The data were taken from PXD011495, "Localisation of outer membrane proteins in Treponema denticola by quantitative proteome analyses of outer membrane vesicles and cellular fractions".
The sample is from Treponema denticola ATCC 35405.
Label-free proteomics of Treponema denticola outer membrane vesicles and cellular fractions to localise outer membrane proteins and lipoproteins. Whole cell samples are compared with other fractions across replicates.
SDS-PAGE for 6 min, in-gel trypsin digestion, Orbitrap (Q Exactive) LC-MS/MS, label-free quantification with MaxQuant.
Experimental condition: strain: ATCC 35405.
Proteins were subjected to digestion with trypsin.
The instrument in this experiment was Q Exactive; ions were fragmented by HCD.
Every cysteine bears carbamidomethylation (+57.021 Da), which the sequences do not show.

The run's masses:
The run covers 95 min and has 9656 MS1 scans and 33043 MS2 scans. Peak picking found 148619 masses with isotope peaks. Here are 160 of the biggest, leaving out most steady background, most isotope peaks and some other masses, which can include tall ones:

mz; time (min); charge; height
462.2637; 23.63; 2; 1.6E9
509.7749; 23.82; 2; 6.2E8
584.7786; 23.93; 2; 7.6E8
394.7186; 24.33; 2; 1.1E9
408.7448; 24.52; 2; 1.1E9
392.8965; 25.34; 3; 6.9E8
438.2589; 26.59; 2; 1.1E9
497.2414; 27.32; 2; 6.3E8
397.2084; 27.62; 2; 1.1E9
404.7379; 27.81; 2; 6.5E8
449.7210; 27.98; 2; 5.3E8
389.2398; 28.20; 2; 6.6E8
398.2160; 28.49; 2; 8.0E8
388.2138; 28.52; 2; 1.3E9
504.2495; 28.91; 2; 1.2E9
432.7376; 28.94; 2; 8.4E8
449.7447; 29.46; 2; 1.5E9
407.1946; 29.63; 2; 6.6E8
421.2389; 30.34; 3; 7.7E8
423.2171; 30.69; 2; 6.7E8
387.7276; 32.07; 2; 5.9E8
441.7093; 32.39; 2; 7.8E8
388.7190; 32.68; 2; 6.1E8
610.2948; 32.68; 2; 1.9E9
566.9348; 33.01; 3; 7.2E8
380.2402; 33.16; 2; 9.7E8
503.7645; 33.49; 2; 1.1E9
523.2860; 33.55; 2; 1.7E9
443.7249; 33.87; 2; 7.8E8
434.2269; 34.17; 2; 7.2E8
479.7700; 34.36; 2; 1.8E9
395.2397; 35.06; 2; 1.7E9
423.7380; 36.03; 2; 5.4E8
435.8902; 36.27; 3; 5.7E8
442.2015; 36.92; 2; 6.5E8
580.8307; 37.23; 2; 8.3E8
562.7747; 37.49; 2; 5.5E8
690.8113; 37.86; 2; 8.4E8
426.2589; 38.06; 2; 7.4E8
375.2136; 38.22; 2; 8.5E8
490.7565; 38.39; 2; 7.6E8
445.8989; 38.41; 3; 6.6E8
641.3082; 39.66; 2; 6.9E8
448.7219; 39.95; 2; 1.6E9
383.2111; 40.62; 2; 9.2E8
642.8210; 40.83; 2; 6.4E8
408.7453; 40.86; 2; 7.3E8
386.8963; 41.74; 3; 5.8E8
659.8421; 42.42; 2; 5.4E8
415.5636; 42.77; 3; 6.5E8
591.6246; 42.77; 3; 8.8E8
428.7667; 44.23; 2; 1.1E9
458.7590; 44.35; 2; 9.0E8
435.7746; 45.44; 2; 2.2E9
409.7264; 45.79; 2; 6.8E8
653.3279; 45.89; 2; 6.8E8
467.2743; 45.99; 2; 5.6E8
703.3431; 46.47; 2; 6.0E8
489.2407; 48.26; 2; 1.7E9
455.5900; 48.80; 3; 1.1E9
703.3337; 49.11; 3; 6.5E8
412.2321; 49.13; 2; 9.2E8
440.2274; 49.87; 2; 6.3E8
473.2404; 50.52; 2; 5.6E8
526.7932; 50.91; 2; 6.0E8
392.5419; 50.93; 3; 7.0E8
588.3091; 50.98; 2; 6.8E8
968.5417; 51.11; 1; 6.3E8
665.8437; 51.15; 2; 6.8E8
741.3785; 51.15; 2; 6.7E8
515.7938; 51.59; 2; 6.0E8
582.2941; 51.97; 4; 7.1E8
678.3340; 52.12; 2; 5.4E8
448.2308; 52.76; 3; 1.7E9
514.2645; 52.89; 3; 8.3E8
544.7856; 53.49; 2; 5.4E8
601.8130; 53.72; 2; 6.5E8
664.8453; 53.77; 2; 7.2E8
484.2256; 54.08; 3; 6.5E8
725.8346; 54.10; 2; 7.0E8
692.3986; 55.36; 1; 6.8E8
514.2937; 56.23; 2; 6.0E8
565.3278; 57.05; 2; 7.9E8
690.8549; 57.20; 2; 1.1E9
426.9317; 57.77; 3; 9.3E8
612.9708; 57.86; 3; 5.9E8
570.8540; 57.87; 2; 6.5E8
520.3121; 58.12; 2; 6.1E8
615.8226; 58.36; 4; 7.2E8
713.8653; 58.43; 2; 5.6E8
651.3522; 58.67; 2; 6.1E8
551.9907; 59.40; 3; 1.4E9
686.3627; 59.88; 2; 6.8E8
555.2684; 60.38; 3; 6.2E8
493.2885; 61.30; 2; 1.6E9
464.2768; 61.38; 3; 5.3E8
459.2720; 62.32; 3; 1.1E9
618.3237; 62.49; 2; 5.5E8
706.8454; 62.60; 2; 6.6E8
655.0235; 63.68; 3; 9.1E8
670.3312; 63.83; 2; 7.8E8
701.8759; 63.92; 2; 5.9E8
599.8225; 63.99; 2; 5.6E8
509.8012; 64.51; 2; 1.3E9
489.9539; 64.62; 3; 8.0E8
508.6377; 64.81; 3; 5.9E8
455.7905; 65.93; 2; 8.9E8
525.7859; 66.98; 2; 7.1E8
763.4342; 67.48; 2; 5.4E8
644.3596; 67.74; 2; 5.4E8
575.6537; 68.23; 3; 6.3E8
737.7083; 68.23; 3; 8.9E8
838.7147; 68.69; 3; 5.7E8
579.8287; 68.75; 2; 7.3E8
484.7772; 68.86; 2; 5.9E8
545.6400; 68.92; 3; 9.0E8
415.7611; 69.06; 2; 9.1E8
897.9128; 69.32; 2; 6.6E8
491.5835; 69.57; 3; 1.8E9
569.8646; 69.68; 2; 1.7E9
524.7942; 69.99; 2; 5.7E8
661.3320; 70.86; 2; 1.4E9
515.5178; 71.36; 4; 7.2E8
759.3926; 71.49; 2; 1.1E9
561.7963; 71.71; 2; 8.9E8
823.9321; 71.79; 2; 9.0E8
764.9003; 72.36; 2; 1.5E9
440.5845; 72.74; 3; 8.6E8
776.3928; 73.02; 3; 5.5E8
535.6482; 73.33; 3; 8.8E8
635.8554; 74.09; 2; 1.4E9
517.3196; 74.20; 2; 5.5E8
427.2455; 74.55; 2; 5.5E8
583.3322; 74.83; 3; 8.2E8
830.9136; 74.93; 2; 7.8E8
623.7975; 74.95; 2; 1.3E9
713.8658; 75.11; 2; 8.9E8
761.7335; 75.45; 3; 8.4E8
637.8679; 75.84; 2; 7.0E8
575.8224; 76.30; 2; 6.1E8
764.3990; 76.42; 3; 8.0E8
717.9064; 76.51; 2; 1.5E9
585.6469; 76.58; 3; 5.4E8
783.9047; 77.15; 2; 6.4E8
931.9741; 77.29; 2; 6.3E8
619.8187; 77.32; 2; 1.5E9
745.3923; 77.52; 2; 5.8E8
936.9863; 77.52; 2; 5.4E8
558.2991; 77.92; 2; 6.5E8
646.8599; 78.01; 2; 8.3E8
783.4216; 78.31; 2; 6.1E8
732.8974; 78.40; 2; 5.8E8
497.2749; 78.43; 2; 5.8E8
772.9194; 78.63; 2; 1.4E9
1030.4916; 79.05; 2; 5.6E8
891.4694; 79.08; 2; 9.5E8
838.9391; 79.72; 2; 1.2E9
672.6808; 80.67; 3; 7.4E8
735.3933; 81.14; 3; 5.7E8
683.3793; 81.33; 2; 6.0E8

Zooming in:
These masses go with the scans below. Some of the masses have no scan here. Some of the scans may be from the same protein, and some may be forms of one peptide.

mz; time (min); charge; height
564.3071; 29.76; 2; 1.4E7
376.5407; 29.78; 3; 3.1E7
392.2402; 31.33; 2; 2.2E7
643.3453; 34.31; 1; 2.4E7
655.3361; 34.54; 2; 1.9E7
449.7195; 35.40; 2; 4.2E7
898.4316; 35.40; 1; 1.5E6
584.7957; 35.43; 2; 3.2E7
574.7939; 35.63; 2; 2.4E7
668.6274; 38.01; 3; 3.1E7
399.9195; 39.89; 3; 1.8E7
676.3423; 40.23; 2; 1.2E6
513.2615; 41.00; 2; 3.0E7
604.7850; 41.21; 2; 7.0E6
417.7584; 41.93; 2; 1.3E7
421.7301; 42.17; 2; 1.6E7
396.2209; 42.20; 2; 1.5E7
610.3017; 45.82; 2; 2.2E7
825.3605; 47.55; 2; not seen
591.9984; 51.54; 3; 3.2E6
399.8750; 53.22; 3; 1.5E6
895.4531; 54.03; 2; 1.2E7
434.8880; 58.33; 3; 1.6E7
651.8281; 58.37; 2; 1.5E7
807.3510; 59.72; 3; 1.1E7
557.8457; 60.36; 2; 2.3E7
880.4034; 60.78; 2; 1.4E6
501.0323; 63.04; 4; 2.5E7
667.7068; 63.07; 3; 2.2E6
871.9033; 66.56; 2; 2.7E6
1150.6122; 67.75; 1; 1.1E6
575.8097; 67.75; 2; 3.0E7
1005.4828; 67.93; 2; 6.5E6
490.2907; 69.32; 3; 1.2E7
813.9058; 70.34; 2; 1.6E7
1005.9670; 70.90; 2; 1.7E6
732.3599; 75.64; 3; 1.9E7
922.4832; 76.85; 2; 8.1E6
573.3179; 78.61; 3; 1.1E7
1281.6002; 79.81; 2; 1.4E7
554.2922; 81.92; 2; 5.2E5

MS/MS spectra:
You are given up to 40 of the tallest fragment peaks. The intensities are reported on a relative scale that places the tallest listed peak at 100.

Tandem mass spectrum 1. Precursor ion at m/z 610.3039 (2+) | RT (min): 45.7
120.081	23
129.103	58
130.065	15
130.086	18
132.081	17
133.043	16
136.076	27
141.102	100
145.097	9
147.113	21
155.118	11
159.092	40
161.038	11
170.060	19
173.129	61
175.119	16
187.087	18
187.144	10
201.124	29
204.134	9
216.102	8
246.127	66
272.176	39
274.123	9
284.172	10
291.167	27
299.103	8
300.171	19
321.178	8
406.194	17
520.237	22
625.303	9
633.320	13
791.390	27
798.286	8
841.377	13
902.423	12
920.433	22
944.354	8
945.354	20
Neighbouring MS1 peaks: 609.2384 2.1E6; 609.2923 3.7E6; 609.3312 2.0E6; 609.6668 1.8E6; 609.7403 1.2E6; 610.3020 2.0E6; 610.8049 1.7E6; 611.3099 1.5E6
Fragment ions: 147.113 [y1], 204.134 [y2], 291.167 [y3], 406.194 [y4], 520.237 [y5], 633.320 [y6], 791.390 [y8], 920.433 [y9], 300.171 [b2], 129.103 [y1-H2O], 130.086 [y1-NH3], 902.423 [y9-H2O], 272.176 [a2], 159.092 [Imm-W]
Match: IWEGTLNDSGK
Confidence: 99%

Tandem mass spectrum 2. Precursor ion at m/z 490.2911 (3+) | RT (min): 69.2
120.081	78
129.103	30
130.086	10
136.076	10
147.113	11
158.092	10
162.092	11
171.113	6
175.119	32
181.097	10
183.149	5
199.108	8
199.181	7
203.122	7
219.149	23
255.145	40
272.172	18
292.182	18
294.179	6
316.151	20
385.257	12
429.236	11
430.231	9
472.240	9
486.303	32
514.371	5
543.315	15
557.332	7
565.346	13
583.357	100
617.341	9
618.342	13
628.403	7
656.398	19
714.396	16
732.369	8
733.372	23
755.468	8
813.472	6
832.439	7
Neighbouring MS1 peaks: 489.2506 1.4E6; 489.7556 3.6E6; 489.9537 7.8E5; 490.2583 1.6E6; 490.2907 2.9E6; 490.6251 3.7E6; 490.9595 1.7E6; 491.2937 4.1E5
Fragment ions: 175.119 [y1], 272.172 [y2], 385.257 [y3], 486.303 [y4], 583.357 [y5], 292.182 [y5++], 714.396 [y6], 813.472 [y7], 430.231 [b4], 543.315 [b5], 656.398 [b6], 755.468 [b7], 158.092 [y1-NH3], 255.145 [y2-NH3], 565.346 [y5-H2O], 628.403 [a6], 171.113 [PT-CO internal], 181.097 [PT-H2O internal], 199.108 [PT internal], 316.151 [SDL internal], 429.236 [SDLI internal]
Match: VKSDLIVMPTLPR
Confidence: 99%

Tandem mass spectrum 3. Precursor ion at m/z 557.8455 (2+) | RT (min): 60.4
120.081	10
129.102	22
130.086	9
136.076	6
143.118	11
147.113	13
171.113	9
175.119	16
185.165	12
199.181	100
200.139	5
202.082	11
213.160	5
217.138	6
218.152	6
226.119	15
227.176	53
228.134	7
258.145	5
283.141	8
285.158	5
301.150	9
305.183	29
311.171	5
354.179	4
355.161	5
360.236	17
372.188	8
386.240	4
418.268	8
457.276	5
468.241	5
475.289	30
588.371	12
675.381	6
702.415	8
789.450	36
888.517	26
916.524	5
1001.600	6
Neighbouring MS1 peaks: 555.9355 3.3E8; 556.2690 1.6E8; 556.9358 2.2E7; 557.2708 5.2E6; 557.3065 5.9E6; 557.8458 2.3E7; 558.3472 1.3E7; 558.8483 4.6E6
Fragment ions: 147.113 [y1], 218.152 [y2], 305.183 [y3], 418.268 [y4], 475.289 [y5], 588.371 [y6], 702.415 [y7], 789.450 [y8], 888.517 [y9], 1001.600 [y10], 227.176 [b2], 129.102 [y1-H2O], 130.086 [y1-NH3], 200.139 [y2-H2O], 457.276 [y5-H2O], 199.181 [a2], 143.118 [IG-CO internal], 171.113 [IG internal], 185.165 [LV-CO internal], 202.082 [SN internal], 213.160 [LV internal], 228.134 [NI internal], 258.145 [GLS internal], 283.141 [VSN-H2O internal], 285.158 [NIG internal], 301.150 [VSN internal], 372.188 [SNIG internal]
Match: ILVSNIGLSAK
Confidence: 99%

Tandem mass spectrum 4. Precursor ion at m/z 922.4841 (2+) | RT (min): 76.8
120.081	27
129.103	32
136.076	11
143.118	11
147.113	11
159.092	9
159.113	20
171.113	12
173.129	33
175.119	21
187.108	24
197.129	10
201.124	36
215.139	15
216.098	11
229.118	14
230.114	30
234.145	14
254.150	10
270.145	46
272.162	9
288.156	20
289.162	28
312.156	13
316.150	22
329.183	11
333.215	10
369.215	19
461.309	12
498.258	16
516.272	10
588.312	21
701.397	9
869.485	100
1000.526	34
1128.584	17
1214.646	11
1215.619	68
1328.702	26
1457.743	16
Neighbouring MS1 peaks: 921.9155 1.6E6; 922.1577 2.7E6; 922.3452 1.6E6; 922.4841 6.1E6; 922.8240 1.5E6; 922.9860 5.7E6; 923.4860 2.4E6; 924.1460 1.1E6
Fragment ions: 175.119 [y1], 289.162 [y2], 588.312 [y5], 701.397 [y6], 869.485 [y8], 1000.526 [y9], 1128.584 [y10], 1215.619 [y11], 1328.702 [y12], 1457.743 [y13], 201.124 [b2], 288.156 [b3], 516.272 [b5], 270.145 [b3-H2O], 369.215 [b4-H2O], 498.258 [b5-H2O], 173.129 [a2], 143.118 [LG-CO internal], 159.113 [SV-CO internal], 171.113 [LG internal], 187.108 [SV internal], 216.098 [SQ internal], 229.118 [VE internal], 316.150 [SVE internal], 329.183 [ISQ internal]
Match: SLSVEISQMPALGLENR
Confidence: 99%

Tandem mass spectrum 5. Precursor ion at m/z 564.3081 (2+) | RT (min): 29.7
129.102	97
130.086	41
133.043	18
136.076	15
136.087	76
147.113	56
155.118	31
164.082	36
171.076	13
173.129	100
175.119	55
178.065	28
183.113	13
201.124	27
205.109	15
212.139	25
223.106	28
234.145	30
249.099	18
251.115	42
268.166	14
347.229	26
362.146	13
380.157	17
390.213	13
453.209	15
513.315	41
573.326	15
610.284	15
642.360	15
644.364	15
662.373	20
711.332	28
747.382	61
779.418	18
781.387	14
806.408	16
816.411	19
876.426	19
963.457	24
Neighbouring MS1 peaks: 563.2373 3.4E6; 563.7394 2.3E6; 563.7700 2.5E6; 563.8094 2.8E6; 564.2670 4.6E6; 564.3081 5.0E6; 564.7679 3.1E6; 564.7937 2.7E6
Fragment ions: 147.113 [y1], 234.145 [y2], 347.229 [y3], 662.373 [y6], 201.124 [b2], 781.387 [b7], 129.102 [y1-H2O], 130.086 [y1-NH3], 644.364 [y6-H2O], 183.113 [b2-H2O], 173.129 [a2], 453.209 [HSLD internal]
Match: TVQHSLDISK
Confidence: 99%

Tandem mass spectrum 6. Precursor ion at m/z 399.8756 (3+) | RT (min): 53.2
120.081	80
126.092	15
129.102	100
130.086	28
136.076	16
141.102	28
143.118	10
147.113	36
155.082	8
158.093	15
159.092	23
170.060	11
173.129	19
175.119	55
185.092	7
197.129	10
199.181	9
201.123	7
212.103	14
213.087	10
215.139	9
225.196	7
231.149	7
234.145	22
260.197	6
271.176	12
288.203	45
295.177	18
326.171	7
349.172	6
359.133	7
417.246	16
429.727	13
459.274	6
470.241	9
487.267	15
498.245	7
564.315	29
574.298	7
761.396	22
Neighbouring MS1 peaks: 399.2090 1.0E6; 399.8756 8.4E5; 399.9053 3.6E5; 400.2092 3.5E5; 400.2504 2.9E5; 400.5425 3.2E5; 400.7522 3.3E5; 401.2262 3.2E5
Fragment ions: 175.119 [y1], 288.203 [y2], 417.246 [y3], 564.315 [y4], 487.267 [b5], 158.093 [y1-NH3], 271.176 [y2-NH3], 761.396 [y7-CH4SO], 470.241 [b5-NH3], 459.274 [a5], 212.103 [PGG internal], 120.081 [Imm-F]
Match: KFPGGM[Oxidation]FELR
Confidence: 95%

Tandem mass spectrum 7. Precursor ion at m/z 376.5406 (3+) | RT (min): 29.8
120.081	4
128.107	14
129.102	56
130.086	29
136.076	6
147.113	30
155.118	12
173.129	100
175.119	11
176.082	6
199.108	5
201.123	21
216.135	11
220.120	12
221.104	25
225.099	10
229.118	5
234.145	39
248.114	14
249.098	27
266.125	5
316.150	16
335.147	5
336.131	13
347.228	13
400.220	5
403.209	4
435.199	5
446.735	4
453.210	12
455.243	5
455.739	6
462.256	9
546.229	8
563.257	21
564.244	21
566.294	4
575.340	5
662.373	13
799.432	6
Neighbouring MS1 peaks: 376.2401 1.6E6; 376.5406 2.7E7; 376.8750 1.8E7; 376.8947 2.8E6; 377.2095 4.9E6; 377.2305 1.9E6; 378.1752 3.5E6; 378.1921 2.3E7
Same neutral mass as scan 5, at another charge and at about the same time. Recurring here: that scan's b2, y1, y2, y3 and y6.
Fragment ions: 147.113 [y1], 234.145 [y2], 347.228 [y3], 462.256 [y4], 575.340 [y5], 662.373 [y6], 799.432 [y7], 400.220 [y7++], 201.123 [b2], 129.102 [y1-H2O], 130.086 [y1-NH3], 216.135 [y2-H2O], 455.243 [y8-H2O++], 455.739 [y8-NH3++], 173.129 [a2], 225.099 [HS internal], 229.118 [LD internal], 266.125 [QH internal], 316.150 [SLD internal], 453.210 [HSLD internal]
Match: TVQHSLDISK
Confidence: 99%

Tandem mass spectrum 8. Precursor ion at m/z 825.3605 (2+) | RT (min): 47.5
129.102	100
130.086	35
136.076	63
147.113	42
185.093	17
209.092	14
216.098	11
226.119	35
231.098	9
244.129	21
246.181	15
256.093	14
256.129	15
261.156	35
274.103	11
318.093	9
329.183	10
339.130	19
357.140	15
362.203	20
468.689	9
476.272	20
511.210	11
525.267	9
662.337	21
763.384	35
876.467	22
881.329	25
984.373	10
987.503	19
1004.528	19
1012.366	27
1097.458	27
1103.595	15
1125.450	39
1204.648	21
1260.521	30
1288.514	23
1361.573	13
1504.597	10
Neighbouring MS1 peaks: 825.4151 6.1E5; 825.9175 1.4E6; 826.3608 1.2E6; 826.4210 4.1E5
Fragment ions: 147.113 [y1], 261.156 [y2], 362.203 [y3], 525.267 [y4], 318.093 [b3], 881.329 [b7], 1012.366 [b8], 1125.450 [b9], 1288.514 [b10], 129.102 [y1-H2O], 130.086 [y1-NH3], 244.129 [y2-NH3], 984.373 [a8], 1097.458 [a9], 1260.521 [a10], 136.076 [Imm-Y]
Match: SDDEYRDMLYTNK
Confidence: 99%

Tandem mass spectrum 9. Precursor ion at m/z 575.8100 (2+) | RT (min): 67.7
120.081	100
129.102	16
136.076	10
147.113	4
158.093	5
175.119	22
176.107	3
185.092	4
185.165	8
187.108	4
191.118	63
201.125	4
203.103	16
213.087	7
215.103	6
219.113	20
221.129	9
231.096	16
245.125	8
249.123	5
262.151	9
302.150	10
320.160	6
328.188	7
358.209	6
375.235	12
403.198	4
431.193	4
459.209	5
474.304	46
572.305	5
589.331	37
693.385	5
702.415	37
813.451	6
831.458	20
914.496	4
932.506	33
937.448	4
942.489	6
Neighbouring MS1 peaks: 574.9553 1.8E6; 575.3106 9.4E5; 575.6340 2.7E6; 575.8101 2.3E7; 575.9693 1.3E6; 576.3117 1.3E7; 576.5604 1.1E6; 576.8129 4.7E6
Fragment ions: 175.119 [y1], 262.151 [y2], 375.235 [y3], 474.304 [y4], 589.331 [y5], 702.415 [y6], 831.458 [y7], 932.506 [y8], 219.113 [b2], 320.160 [b3], 158.093 [y1-NH3], 245.125 [y2-NH3], 358.209 [y3-NH3], 572.305 [y5-NH3], 813.451 [y7-H2O], 914.496 [y8-H2O], 302.150 [b3-H2O], 431.193 [b4-H2O], 191.118 [a2], 187.108 [DV-CO internal], 201.125 [LS internal], 203.103 [TE-CO internal], 213.087 [TE-H2O internal], 215.103 [DV internal], 221.129 [FT-CO internal], 231.096 [TE internal], 249.123 [FT internal], 328.188 [IDV internal], 459.209 [TEID internal], 120.081 [Imm-F]
Match: AFTEIDVLSR
Confidence: 99%

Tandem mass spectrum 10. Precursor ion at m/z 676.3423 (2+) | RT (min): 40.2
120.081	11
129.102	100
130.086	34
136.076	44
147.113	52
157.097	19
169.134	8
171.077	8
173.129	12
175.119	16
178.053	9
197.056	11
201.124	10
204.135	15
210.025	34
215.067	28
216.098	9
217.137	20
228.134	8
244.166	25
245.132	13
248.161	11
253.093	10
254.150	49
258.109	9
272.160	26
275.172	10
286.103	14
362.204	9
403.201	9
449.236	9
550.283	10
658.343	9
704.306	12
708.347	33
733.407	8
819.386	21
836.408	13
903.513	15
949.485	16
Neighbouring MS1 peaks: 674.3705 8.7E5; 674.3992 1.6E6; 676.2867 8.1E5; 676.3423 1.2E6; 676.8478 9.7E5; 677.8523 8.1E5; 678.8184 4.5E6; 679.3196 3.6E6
Fragment ions: -
Match: no peptide assigned

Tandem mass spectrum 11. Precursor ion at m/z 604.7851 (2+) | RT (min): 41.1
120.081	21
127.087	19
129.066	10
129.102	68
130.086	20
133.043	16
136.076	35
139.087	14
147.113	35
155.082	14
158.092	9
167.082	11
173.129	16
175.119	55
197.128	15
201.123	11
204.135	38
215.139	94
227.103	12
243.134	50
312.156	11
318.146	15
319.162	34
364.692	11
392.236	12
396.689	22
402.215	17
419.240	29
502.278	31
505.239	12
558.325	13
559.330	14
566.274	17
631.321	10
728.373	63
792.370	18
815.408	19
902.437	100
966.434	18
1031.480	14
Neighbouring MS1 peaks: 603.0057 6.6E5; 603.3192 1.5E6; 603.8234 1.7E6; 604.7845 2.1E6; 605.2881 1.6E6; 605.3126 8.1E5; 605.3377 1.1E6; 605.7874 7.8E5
Fragment ions: 175.119 [y1], 419.240 [y3], 566.274 [y4], 792.370 [y6], 396.689 [y6++], 966.434 [y8], 243.134 [b2], 158.092 [y1-NH3], 402.215 [y3-NH3], 502.278 [y4-CH4SO], 631.321 [y5-CH4SO], 728.373 [y6-CH4SO], 364.692 [y6-CH4SO++], 815.408 [y7-CH4SO], 902.437 [y8-CH4SO], 1031.480 [y9-CH4SO], 312.156 [b3-H2O], 215.139 [a2], 120.081 [Imm-F]
Match: LESSPEM[Oxidation]PFR
Confidence: 99%

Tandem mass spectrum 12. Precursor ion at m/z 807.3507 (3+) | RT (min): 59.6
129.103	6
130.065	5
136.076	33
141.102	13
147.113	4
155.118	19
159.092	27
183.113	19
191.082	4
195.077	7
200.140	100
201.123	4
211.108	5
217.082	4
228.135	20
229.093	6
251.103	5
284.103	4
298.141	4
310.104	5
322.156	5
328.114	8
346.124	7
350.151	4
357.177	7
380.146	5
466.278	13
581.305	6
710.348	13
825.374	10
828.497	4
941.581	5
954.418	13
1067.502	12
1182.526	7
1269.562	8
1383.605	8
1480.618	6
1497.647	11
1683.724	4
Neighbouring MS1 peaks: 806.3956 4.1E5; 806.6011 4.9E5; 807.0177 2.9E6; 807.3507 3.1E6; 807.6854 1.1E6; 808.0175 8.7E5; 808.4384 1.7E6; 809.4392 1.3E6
Fragment ions: 147.113 [y1], 466.278 [y3], 581.305 [y4], 710.348 [y5], 825.374 [y6], 954.418 [y7], 1067.502 [y8], 1182.526 [y9], 1269.562 [y10], 1383.605 [y11], 1497.647 [y12], 1683.724 [y13], 228.135 [b2], 357.177 [b3], 129.103 [y1-H2O], 1480.618 [y12-NH3], 211.108 [b2-NH3], 200.140 [a2], 217.082 [TD internal], 229.093 [NN internal], 322.156 [YW-CO internal], 328.114 [ETD-H2O internal], 346.124 [ETD internal], 350.151 [YW internal], 380.146 [TDY internal], 136.076 [Imm-Y], 159.092 [Imm-W]
Match: NIETDYWNNSDIEDEDRYK selected as M+1
Confidence: 99%

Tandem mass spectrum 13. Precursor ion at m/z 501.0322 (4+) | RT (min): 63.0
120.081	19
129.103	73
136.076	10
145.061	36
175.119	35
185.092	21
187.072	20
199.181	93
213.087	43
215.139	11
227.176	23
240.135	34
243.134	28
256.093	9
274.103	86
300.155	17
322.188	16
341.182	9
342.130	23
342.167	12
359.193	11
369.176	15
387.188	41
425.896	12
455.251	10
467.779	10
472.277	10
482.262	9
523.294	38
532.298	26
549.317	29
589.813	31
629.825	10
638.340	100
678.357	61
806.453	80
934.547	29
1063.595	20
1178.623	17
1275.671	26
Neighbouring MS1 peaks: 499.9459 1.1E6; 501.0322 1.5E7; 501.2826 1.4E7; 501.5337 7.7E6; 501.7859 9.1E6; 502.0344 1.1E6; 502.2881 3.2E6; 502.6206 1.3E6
Fragment ions: 175.119 [y1], 322.188 [y2], 549.317 [y4], 678.357 [y5], 806.453 [y6], 934.547 [y7], 467.779 [y7++], 1063.595 [y8], 532.298 [y8++], 1178.623 [y9], 589.813 [y9++], 1275.671 [y10], 638.340 [y10++], 425.896 [y10+++], 227.176 [b2], 523.294 [y8-H2O++], 629.825 [y10-NH3++], 482.262 [b5-H2O], 199.181 [a2], 145.061 [SG internal], 185.092 [PD-CO internal], 187.072 [GE internal], 213.087 [PD internal], 215.139 [EL-CO internal], 243.134 [EL internal], 256.093 [SGE-H2O internal], 274.103 [SGE internal], 300.155 [GEL internal], 342.130 [PDE internal], 387.188 [ISGE internal], 120.081 [Imm-F]
Match: LISGELIPDEKKENIFR
Confidence: 99%

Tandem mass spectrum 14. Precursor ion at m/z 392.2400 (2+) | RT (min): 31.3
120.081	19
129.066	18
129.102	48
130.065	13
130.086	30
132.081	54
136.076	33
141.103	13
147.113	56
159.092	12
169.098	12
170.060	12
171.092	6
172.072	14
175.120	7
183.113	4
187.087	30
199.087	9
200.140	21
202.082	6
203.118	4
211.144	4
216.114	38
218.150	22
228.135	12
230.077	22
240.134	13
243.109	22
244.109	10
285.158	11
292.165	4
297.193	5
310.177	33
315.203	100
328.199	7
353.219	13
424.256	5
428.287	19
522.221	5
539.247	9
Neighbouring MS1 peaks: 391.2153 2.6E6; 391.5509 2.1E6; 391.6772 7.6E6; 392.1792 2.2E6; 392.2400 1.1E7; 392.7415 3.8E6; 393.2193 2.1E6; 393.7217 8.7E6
Fragment ions: 147.113 [y1], 218.150 [y2], 315.203 [y3], 428.287 [y4], 129.066 [b2], 243.109 [b3], 129.102 [y1-H2O], 130.086 [y1-NH3], 200.140 [y2-H2O], 297.193 [y3-H2O], 285.158 [GNI internal]
Match: AGNIIPAK
Confidence: 99%

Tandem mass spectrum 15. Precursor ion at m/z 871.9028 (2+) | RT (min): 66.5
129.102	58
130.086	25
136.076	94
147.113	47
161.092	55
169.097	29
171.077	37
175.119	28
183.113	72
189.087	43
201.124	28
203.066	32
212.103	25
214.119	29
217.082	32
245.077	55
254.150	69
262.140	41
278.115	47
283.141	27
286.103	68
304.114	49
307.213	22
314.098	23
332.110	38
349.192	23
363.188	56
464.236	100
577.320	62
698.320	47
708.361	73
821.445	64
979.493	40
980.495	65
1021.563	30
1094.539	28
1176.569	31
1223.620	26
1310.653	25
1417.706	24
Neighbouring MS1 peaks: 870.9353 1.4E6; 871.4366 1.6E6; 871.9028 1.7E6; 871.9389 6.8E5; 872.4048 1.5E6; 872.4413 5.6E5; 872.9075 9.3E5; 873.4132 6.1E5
Fragment ions: 147.113 [y1], 262.140 [y2], 363.188 [y3], 464.236 [y4], 577.320 [y5], 708.361 [y6], 821.445 [y7], 1021.563 [y9], 1223.620 [y11], 1310.653 [y12], 189.087 [b2], 304.114 [b3], 129.102 [y1-H2O], 130.086 [y1-NH3], 171.077 [b2-H2O], 286.103 [b3-H2O], 161.092 [a2], 183.113 [SI-H2O internal], 201.124 [SI internal], 203.066 [SD internal], 217.082 [ES internal], 245.077 [DE internal], 314.098 [SDE-H2O internal], 332.110 [SDE internal]
Match: TSDESSDSIIMLTTDK
Confidence: 99%

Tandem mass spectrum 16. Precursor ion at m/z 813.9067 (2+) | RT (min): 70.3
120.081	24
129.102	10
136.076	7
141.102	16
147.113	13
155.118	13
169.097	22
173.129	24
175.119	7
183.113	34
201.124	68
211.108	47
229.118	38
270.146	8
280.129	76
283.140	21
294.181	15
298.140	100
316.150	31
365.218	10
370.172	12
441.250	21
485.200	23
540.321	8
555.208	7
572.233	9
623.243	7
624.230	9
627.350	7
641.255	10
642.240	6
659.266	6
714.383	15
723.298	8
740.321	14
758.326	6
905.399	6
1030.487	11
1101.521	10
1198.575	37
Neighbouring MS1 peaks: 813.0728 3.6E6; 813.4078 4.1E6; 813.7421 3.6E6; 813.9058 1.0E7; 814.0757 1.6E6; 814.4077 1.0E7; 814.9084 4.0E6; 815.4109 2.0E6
Fragment ions: 147.113 [y1], 294.181 [y2], 441.250 [y3], 540.321 [y4], 627.350 [y5], 714.383 [y6], 1030.487 [y9], 1101.521 [y10], 1198.575 [y11], 229.118 [b2], 316.150 [b3], 129.102 [y1-H2O], 211.108 [b2-H2O], 298.140 [b3-H2O], 201.124 [a2], 141.102 [PA-CO internal], 169.097 [PA internal], 283.140 [PAN internal], 370.172 [PANS internal], 485.200 [PANSD internal], 572.233 [PANSDS internal], 120.081 [Imm-F]
Match: EVSIPANSDSSVFFK
Confidence: 99%

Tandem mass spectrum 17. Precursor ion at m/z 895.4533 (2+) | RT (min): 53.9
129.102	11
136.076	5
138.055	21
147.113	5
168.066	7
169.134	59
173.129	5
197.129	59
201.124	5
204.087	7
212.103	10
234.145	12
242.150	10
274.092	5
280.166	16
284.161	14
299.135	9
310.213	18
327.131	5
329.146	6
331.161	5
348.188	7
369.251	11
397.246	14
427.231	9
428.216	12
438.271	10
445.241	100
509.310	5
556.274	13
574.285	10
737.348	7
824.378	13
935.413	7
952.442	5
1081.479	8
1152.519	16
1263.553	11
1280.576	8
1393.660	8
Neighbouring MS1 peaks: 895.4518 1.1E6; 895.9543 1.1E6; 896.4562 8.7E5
Fragment ions: 147.113 [y1], 234.145 [y2], 348.188 [y3], 445.241 [y4], 574.285 [y5], 737.348 [y6], 824.378 [y7], 952.442 [y8], 1081.479 [y9], 1152.519 [y10], 1280.576 [y11], 1393.660 [y12], 201.124 [b2], 397.246 [b4], 129.102 [y1-H2O], 331.161 [y3-NH3], 427.231 [y4-H2O], 428.216 [y4-NH3], 556.274 [y5-H2O], 935.413 [y8-NH3], 1263.553 [y11-NH3], 280.166 [b3-H2O], 173.129 [a2], 369.251 [a4], 169.134 [PV-CO internal], 197.129 [PV internal], 212.103 [PN internal], 242.150 [IQ internal], 284.161 [SPV internal], 299.135 [PNS internal], 310.213 [PVI internal], 329.146 [QAE internal], 438.271 [PVIQ internal], 509.310 [PVIQA internal], 136.076 [Imm-Y]
Match: LSPVIQAEQSYEPNSK
Confidence: 99%

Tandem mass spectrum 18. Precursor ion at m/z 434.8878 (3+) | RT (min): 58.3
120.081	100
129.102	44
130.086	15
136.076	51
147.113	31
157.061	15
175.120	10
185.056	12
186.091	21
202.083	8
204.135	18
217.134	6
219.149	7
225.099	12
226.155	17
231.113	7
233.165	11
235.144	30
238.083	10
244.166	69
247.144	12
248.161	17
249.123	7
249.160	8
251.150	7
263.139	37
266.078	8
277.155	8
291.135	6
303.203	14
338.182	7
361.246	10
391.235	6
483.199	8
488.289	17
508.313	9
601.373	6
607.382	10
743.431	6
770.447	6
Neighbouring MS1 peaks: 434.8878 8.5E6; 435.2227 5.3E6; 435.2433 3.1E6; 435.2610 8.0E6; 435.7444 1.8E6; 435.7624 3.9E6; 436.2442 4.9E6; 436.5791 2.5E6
Fragment ions: 147.113 [y1], 244.166 [y2], 391.235 [y3], 488.289 [y4], 601.373 [y5], 202.083 [b2], 129.102 [y1-H2O], 130.086 [y1-NH3], 226.155 [y2-H2O], 185.056 [b2-NH3], 338.182 [SHL internal], 120.081 [Imm-F]
Match: SNEFSHLPFPK
Confidence: 99%
Probable co-eluting peptide: VYVFLTK, 2+, precursor 435.26. Ions: 248.161 [y2], 263.139 [b2], 361.246 [y3], 508.313 [y4], 607.382 [y5], 770.447 [y6]

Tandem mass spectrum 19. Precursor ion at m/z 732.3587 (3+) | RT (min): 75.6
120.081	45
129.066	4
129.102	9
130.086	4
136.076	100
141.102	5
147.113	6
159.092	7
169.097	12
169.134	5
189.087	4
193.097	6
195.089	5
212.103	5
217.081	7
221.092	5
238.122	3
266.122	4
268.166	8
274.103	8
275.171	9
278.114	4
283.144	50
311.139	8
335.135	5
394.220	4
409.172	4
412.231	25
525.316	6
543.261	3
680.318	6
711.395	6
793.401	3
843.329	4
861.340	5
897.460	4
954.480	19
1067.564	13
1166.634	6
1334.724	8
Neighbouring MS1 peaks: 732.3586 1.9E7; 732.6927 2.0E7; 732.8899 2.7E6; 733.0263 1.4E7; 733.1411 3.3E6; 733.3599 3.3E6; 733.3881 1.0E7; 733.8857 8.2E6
Fragment ions: 147.113 [y1], 275.171 [y3], 412.231 [y4], 525.316 [y5], 711.395 [y6], 897.460 [y8], 954.480 [y9], 1067.564 [y10], 1166.634 [y11], 1334.724 [y13], 311.139 [b2], 861.340 [b7], 129.102 [y1-H2O], 130.086 [y1-NH3], 394.220 [y4-H2O], 843.329 [b7-H2O], 283.144 [a2], 129.066 [GA internal], 141.102 [PA-CO internal], 169.097 [PA internal], 189.087 [SE-CO internal], 193.097 [GY-CO internal], 195.089 [HG internal], 212.103 [NP internal], 217.081 [SE internal], 221.092 [GY internal], 268.166 [PAV internal], 274.103 [SEG internal], 278.114 [YN internal], 335.135 [GYN internal], 120.081 [Imm-F], 136.076 [Imm-Y], 159.092 [Imm-W]
Match: YFSEGYNPAVLGGEWLHGAK
Confidence: 99%

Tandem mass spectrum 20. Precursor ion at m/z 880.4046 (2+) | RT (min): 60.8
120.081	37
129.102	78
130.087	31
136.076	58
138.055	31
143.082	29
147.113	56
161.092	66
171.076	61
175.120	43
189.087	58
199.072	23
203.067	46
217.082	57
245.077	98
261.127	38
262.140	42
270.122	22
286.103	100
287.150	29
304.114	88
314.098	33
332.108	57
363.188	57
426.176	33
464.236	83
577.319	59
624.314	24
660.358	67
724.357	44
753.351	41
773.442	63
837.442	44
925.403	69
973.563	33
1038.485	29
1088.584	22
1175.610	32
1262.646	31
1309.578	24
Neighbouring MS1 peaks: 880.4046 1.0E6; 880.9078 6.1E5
Fragment ions: 147.113 [y1], 262.140 [y2], 363.188 [y3], 464.236 [y4], 577.319 [y5], 724.357 [y6], 837.442 [y7], 189.087 [b2], 304.114 [b3], 129.102 [y1-H2O], 130.087 [y1-NH3], 660.358 [y6-CH4SO], 773.442 [y7-CH4SO], 973.563 [y9-CH4SO], 1088.584 [y10-CH4SO], 1175.610 [y11-CH4SO], 1262.646 [y12-CH4SO], 171.076 [b2-H2O], 286.103 [b3-H2O], 161.092 [a2], 199.072 [ES-H2O internal], 203.067 [SD internal], 217.082 [ES internal], 245.077 [DE internal], 261.127 [IM[Oxidation] internal], 314.098 [SDE-H2O internal], 332.108 [SDE internal]
Match: TSDESSDSIIM[Oxidation]LTTDK selected as M+1
Confidence: 99%

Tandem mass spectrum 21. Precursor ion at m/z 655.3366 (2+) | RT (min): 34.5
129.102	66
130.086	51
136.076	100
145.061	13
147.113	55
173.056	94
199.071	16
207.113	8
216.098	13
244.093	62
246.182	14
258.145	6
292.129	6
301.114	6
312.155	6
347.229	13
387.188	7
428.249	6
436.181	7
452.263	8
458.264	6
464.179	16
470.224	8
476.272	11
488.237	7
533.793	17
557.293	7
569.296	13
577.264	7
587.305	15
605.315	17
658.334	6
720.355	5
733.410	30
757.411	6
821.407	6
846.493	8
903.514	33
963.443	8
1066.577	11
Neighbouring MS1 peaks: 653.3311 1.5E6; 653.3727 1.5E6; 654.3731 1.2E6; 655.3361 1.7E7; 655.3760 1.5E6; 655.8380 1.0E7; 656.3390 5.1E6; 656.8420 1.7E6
Fragment ions: 147.113 [y1], 246.182 [y2], 347.229 [y3], 476.272 [y4], 605.315 [y5], 733.410 [y6], 846.493 [y7], 903.514 [y8], 452.263 [y8++], 1066.577 [y9], 533.793 [y9++], 173.056 [b2], 244.093 [b3], 464.179 [b5], 577.264 [b6], 963.443 [b9], 129.102 [y1-H2O], 130.086 [y1-NH3], 458.264 [y4-H2O], 587.305 [y5-H2O], 145.061 [a2], 216.098 [a3], 436.181 [a5], 258.145 [KE internal], 292.129 [GAY internal], 387.188 [KEE internal], 428.249 [GIKE internal], 488.237 [KEET internal], 136.076 [Imm-Y]
Match: DGAYGIKEETVK
Confidence: 99%

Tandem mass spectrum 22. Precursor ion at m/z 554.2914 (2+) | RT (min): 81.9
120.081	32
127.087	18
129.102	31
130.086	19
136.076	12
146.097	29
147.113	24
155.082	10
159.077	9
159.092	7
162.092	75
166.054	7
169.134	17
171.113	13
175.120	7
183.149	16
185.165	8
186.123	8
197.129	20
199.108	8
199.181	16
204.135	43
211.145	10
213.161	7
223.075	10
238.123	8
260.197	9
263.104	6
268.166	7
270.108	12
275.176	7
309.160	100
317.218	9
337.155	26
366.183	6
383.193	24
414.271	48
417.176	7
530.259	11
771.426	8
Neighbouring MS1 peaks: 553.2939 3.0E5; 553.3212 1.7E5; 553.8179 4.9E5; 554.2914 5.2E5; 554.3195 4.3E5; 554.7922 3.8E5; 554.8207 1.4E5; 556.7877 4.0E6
Fragment ions: 147.113 [y1], 204.135 [y2], 317.218 [y3], 414.271 [y4], 771.426 [y7], 337.155 [b2], 129.102 [y1-H2O], 130.086 [y1-NH3], 186.123 [y2-H2O], 146.097 [a1], 309.160 [a2], 171.113 [LG internal], 183.149 [PL-CO internal], 211.145 [PL internal], 268.166 [PLG internal], 383.193 [DPLG internal], 120.081 [Imm-F], 136.076 [Imm-Y]
Match: [Delta:H(2)C(2)]-FYLEDPLGK
Confidence: 85%

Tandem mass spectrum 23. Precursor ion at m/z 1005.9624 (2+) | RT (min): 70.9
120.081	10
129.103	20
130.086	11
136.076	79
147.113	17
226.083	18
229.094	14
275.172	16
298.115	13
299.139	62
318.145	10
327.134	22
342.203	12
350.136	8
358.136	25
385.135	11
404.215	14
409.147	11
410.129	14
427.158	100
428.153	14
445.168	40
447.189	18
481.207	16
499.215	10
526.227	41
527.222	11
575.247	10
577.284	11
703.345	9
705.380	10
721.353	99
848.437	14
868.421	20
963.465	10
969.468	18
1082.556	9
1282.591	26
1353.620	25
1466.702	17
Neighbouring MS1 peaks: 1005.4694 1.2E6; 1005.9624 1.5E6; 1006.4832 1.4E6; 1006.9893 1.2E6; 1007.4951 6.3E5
Fragment ions: 147.113 [y1], 275.172 [y3], 404.215 [y4], 721.353 [y7], 868.421 [y8], 969.468 [y9], 1082.556 [y10], 327.134 [b2], 129.103 [y1-H2O], 130.086 [y1-NH3], 703.345 [y7-H2O], 299.139 [a2], 318.145 [PGY internal], 350.136 [YAD internal], 447.189 [PGYE internal], 575.247 [PGYEGA internal], 120.081 [Imm-F], 136.076 [Imm-Y]
Match: YYADDTAEITFPGYEGAK
Confidence: 90%

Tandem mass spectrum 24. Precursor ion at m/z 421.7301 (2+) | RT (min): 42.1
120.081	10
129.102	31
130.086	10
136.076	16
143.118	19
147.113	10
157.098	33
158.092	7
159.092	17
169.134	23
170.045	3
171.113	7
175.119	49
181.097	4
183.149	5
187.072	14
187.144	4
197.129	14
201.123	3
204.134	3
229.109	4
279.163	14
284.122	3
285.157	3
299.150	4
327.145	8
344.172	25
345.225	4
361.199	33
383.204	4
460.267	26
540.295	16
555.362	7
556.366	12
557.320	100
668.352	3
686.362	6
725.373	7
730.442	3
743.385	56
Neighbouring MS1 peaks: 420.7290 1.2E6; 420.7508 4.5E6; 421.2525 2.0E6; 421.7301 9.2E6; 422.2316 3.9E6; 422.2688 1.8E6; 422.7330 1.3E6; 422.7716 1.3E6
Fragment ions: 175.119 [y1], 361.199 [y2], 460.267 [y3], 557.320 [y4], 279.163 [y4++], 686.362 [y5], 743.385 [y6], 157.098 [b2], 158.092 [y1-NH3], 344.172 [y2-NH3], 540.295 [y4-NH3], 725.373 [y6-H2O], 129.102 [a2], 169.134 [PV-CO internal], 187.072 [GE internal], 197.129 [PV internal], 284.122 [GEP internal], 159.092 [Imm-W]
Match: VGEPVWR
Confidence: 99%

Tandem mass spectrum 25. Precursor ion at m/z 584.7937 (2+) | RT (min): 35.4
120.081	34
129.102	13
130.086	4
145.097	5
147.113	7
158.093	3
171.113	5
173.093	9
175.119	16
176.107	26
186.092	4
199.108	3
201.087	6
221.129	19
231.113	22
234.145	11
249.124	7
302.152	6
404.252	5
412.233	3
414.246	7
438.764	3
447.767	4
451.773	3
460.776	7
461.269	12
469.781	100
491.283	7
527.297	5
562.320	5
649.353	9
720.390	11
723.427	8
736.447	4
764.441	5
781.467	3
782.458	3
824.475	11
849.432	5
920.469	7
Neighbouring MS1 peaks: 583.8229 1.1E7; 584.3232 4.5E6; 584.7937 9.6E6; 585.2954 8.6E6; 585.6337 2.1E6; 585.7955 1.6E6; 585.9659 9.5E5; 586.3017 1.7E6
Fragment ions: 147.113 [y1], 234.145 [y2], 404.252 [y4], 491.283 [y5], 562.320 [y6], 649.353 [y7], 720.390 [y8], 849.432 [y9], 920.469 [y10], 249.124 [b2], 129.102 [y1-H2O], 130.086 [y1-NH3], 231.113 [b2-H2O], 302.152 [b3-H2O], 221.129 [a2], 120.081 [Imm-F]
Match: FTAEASASGISK
Confidence: 90%

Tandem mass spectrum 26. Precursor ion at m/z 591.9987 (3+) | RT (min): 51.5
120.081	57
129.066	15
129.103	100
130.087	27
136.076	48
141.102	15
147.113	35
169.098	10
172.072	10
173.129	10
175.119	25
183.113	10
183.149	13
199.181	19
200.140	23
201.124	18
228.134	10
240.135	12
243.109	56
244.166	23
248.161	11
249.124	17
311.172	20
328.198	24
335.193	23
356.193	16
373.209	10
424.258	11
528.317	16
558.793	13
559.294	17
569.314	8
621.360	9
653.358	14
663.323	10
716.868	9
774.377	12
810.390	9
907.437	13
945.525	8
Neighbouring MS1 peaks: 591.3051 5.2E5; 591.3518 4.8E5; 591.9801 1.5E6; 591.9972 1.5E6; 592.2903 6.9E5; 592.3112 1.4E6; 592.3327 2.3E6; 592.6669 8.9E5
Compared with scan 14, the neutral mass is about 990.51 Da heavier. Shared peaks include scan 14's b2, b3 and y1.
Fragment ions: 147.113 [y1], 248.161 [y2], 335.193 [y3], 569.314 [y10++], 653.358 [y12++], 129.066 [b2], 243.109 [b3], 356.193 [b4], 129.103 [y1-H2O], 130.087 [y1-NH3], 945.525 [y9-CH4SO], 621.360 [y12-CH4SO++], 328.198 [a4]
Match: AGNIIPAKEM[Oxidation]SVLVSTK
Confidence: 99%

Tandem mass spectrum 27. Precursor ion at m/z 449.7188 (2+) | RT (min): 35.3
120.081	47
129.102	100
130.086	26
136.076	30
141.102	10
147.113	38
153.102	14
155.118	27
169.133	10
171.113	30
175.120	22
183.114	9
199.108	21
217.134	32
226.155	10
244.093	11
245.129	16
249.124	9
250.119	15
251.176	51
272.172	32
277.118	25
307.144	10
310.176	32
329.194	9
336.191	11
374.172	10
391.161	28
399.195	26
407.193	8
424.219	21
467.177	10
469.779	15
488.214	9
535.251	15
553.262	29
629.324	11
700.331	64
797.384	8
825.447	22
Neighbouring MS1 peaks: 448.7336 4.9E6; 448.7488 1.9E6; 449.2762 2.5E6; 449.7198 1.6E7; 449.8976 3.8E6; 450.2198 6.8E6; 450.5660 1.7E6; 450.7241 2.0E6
Fragment ions: 147.113 [y1], 310.176 [y2], 424.219 [y3], 553.262 [y4], 700.331 [y5], 797.384 [y6], 399.195 [y6++], 199.108 [b2], 129.102 [y1-H2O], 130.086 [y1-NH3], 407.193 [y3-NH3], 535.251 [y4-H2O], 171.113 [a2], 217.134 [PF-CO internal], 244.093 [EN internal], 245.129 [PF internal], 249.124 [FE-CO internal], 277.118 [FE internal], 374.172 [PFE internal], 391.161 [FEN internal], 488.214 [PFEN internal], 120.081 [Imm-F], 136.076 [Imm-Y]
Match: TPFENYK
Confidence: 99%

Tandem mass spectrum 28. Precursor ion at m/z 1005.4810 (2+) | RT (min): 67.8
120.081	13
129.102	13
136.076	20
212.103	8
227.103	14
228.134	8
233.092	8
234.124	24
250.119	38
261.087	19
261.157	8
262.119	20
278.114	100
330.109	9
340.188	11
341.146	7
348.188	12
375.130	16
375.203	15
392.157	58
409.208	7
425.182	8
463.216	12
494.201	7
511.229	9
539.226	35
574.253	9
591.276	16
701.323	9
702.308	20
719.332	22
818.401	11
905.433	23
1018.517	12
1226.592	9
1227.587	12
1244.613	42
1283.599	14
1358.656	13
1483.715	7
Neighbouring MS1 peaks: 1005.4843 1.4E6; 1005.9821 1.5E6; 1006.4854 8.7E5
Fragment ions: 261.157 [y2], 348.188 [y3], 463.216 [y4], 591.276 [y5], 719.332 [y6], 818.401 [y7], 905.433 [y8], 1018.517 [y9], 1244.613 [y11], 1358.656 [y12], 278.114 [b2], 392.157 [b3], 539.226 [b4], 129.102 [y1-H2O], 574.253 [y5-NH3], 701.323 [y6-H2O], 702.308 [y6-NH3], 1226.592 [y11-H2O], 1227.587 [y11-NH3], 261.087 [b2-NH3], 375.130 [b3-NH3], 250.119 [a2], 511.229 [a4], 212.103 [NP internal], 227.103 [PE internal], 228.134 [IN internal], 234.124 [NF-CO internal], 262.119 [NF internal], 340.188 [PEL internal], 341.146 [NPE internal], 375.203 [NFI internal], 425.182 [YNF internal], 120.081 [Imm-F], 136.076 [Imm-Y]
Match: NYNFINPELSVQQDSNK
Confidence: 99%

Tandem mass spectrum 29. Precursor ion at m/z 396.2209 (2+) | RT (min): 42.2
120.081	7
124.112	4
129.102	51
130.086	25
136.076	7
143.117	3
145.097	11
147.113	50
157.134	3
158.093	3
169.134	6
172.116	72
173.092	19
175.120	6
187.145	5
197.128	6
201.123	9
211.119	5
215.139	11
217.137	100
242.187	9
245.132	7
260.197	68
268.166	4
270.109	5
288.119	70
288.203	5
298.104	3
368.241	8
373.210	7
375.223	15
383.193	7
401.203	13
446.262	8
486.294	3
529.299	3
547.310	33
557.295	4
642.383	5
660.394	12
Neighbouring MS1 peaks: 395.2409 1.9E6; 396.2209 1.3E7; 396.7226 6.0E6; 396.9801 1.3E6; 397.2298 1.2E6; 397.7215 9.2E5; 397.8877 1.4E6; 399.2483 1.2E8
Fragment ions: 147.113 [y1], 260.197 [y2], 375.223 [y3], 446.262 [y4], 547.310 [y5], 660.394 [y6], 245.132 [b2], 129.102 [y1-H2O], 130.086 [y1-NH3], 242.187 [y2-H2O], 529.299 [y5-H2O], 642.383 [y6-H2O], 217.137 [a2], 145.097 [TA-CO internal], 173.092 [TA internal], 187.145 [LT-CO internal], 197.128 [LT-H2O internal], 215.139 [LT internal], 270.109 [TAD-H2O internal], 288.119 [TAD internal], 401.203 [LTAD internal]
Match: MLTADLK
Confidence: 99%

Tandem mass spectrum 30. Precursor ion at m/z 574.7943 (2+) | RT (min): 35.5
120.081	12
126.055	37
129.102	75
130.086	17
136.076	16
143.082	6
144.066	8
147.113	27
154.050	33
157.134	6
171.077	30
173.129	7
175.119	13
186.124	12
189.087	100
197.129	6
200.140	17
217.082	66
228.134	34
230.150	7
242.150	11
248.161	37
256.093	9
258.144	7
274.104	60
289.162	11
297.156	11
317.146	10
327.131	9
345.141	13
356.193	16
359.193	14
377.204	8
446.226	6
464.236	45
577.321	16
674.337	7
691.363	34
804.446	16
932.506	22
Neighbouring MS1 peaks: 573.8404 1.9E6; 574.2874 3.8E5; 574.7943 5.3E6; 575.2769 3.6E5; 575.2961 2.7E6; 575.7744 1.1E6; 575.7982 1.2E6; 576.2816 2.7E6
Fragment ions: 147.113 [y1], 248.161 [y2], 377.204 [y3], 464.236 [y4], 577.321 [y5], 289.162 [y5++], 691.363 [y6], 804.446 [y7], 932.506 [y9], 217.082 [b2], 274.104 [b3], 345.141 [b4], 129.102 [y1-H2O], 130.086 [y1-NH3], 230.150 [y2-H2O], 359.193 [y3-H2O], 446.226 [y4-H2O], 674.337 [y6-NH3], 256.093 [b3-H2O], 327.131 [b4-H2O], 189.087 [a2], 317.146 [a4], 200.140 [IN-CO internal], 228.134 [IN internal], 242.150 [GAI internal], 356.193 [GAIN internal]
Match: SEGAINISETK
Confidence: 99%

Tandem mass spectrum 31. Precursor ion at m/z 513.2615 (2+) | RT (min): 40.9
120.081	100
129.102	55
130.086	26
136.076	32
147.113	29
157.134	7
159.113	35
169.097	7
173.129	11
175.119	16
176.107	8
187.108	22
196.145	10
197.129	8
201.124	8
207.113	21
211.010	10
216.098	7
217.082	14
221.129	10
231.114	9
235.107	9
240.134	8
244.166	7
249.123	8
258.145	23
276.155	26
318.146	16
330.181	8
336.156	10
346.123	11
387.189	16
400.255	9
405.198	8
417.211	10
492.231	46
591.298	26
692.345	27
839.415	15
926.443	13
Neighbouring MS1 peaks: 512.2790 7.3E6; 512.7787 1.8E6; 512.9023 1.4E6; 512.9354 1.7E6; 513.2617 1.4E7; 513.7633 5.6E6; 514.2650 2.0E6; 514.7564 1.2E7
Fragment ions: 147.113 [y1], 276.155 [y2], 405.198 [y3], 492.231 [y4], 591.298 [y5], 692.345 [y6], 839.415 [y7], 926.443 [y8], 187.108 [b2], 129.102 [y1-H2O], 130.086 [y1-NH3], 258.145 [y2-H2O], 387.189 [y3-H2O], 169.097 [b2-H2O], 417.211 [b4-H2O], 159.113 [a2], 173.129 [TV-CO internal], 201.124 [TV internal], 207.113 [SF-CO internal], 217.082 [SE internal], 221.129 [FT-CO internal], 231.114 [FT-H2O internal], 235.107 [SF internal], 249.123 [FT internal], 318.146 [SFT-H2O internal], 336.156 [SFT internal], 346.123 [SEE internal], 120.081 [Imm-F]
Match: VSFTVSEEK
Confidence: 99%

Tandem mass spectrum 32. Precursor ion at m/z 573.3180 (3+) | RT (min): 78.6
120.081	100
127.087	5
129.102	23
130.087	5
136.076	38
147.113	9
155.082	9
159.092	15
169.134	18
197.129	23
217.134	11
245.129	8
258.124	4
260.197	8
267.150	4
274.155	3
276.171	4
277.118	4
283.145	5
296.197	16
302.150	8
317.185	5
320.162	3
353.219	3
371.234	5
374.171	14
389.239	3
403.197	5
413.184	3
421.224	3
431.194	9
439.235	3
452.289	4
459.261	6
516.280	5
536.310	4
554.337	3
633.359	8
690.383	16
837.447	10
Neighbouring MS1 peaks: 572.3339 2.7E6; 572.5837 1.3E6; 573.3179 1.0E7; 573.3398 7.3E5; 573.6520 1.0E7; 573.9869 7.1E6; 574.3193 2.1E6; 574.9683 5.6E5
Fragment ions: 147.113 [y1], 260.197 [y2], 389.239 [y3], 536.310 [y4], 633.359 [y5], 317.185 [y5++], 690.383 [y6], 837.447 [y7], 276.171 [b2], 129.102 [y1-H2O], 130.087 [y1-NH3], 371.234 [y3-H2O], 554.337 [b5-NH3], 127.087 [GP-CO internal], 155.082 [GP internal], 169.134 [PV-CO internal], 197.129 [PV internal], 217.134 [PF-CO internal], 245.129 [PF internal], 277.118 [FE internal], 296.197 [PVV internal], 302.150 [FGP internal], 374.171 [PFE internal], 431.194 [GPFE internal], 459.261 [PVVY internal], 120.081 [Imm-F], 136.076 [Imm-Y]
Match: FKPVVYFFGPFEIK
Confidence: 99%

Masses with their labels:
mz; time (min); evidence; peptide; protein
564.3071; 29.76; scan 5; TVQHSLDISK; Alpha-2-macroglobulin family protein (Q73KT0)
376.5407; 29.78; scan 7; TVQHSLDISK; Alpha-2-macroglobulin family protein (Q73KT0)
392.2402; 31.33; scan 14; AGNIIPAK; Alpha-2-macroglobulin family protein (Q73KT0)
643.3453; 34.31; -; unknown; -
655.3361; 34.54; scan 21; DGAYGIKEETVK; Alpha-2-macroglobulin family protein (Q73KT0)
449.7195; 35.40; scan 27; TPFENYK; Alpha-2-macroglobulin family protein (Q73KT0)
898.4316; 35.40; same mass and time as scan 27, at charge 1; TPFENYK; Alpha-2-macroglobulin family protein (Q73KT0)
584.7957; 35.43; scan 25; FTAEASASGISK; Alpha-2-macroglobulin family protein (Q73KT0)
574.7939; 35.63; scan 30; SEGAINISETK; Alpha-2-macroglobulin family protein (Q73KT0)
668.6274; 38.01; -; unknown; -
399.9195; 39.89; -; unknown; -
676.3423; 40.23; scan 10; unknown; -
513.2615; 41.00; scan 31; VSFTVSEEK; Alpha-2-macroglobulin family protein (Q73KT0)
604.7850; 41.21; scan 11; LESSPEM[Oxidation]PFR; Alpha-2-macroglobulin family protein (Q73KT0)
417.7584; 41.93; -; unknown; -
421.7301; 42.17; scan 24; VGEPVWR; Alpha-2-macroglobulin family protein (Q73KT0)
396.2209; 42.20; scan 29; MLTADLK; Alpha-2-macroglobulin family protein (Q73KT0)
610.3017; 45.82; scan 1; IWEGTLNDSGK; Alpha-2-macroglobulin family protein (Q73KT0)
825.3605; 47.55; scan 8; SDDEYRDMLYTNK; Alpha-2-macroglobulin family protein (Q73KT0)
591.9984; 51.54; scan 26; AGNIIPAKEM[Oxidation]SVLVSTK; Alpha-2-macroglobulin family protein (Q73KT0)
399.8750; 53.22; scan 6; KFPGGM[Oxidation]FELR; Alpha-2-macroglobulin family protein (Q73KT0)
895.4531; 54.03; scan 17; LSPVIQAEQSYEPNSK; Alpha-2-macroglobulin family protein (Q73KT0)
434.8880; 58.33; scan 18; SNEFSHLPFPK; Alpha-2-macroglobulin family protein (Q73KT0)
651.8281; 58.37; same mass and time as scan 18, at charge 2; SNEFSHLPFPK; Alpha-2-macroglobulin family protein (Q73KT0)
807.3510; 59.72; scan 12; NIETDYWNNSDIEDEDRYK selected as M+1; Alpha-2-macroglobulin family protein (Q73KT0)
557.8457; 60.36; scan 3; ILVSNIGLSAK; Alpha-2-macroglobulin family protein (Q73KT0)
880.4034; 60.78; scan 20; TSDESSDSIIM[Oxidation]LTTDK selected as M+1; Alpha-2-macroglobulin family protein (Q73KT0)
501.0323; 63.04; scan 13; LISGELIPDEKKENIFR; Alpha-2-macroglobulin family protein (Q73KT0)
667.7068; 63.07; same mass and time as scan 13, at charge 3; LISGELIPDEKKENIFR; Alpha-2-macroglobulin family protein (Q73KT0)
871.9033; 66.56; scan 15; TSDESSDSIIMLTTDK; Alpha-2-macroglobulin family protein (Q73KT0)
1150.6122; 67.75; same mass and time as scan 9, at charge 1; AFTEIDVLSR; Alpha-2-macroglobulin family protein (Q73KT0)
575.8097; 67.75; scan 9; AFTEIDVLSR; Alpha-2-macroglobulin family protein (Q73KT0)
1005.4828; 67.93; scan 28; NYNFINPELSVQQDSNK; Alpha-2-macroglobulin family protein (Q73KT0)
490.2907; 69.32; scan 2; VKSDLIVMPTLPR; Alpha-2-macroglobulin family protein (Q73KT0)
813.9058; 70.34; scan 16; EVSIPANSDSSVFFK; Alpha-2-macroglobulin family protein (Q73KT0)
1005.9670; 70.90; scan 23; YYADDTAEITFPGYEGAK; Alpha-2-macroglobulin family protein (Q73KT0)
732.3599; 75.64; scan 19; YFSEGYNPAVLGGEWLHGAK; Alpha-2-macroglobulin family protein (Q73KT0)
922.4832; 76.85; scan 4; SLSVEISQMPALGLENR; Alpha-2-macroglobulin family protein (Q73KT0)
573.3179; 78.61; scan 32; FKPVVYFFGPFEIK; Alpha-2-macroglobulin family protein (Q73KT0)
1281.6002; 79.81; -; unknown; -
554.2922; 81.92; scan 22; [Delta:H(2)C(2)]-FYLEDPLGK; Alpha-2-macroglobulin family protein (Q73KT0)

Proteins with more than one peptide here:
- Scans 1, 2, 3, 4, 5, 6, 7, 8, 9, 11, 12, 13, 14, 15, 16, 17, 18, 19, 20, 21, 22, 23, 24, 25, 26, 27, 28, 29, 30, 31 and 32: 29 peptides of Alpha-2-macroglobulin family protein (TDE_2137, Q73KT0). These scans cover residues 120-136, 155-161, 258-267, 326-342, 377-383, 398-407, 411-420, 436-446, 456-474, 502-512, 641-649, 714-733, 750-784, 839-851, 959-974, 977-994, 1068-1092, 1170-1183, 1210-1234, 1264-1289, 1300-1311, 1315-1324 and 1356-1372 of its 1834 residues.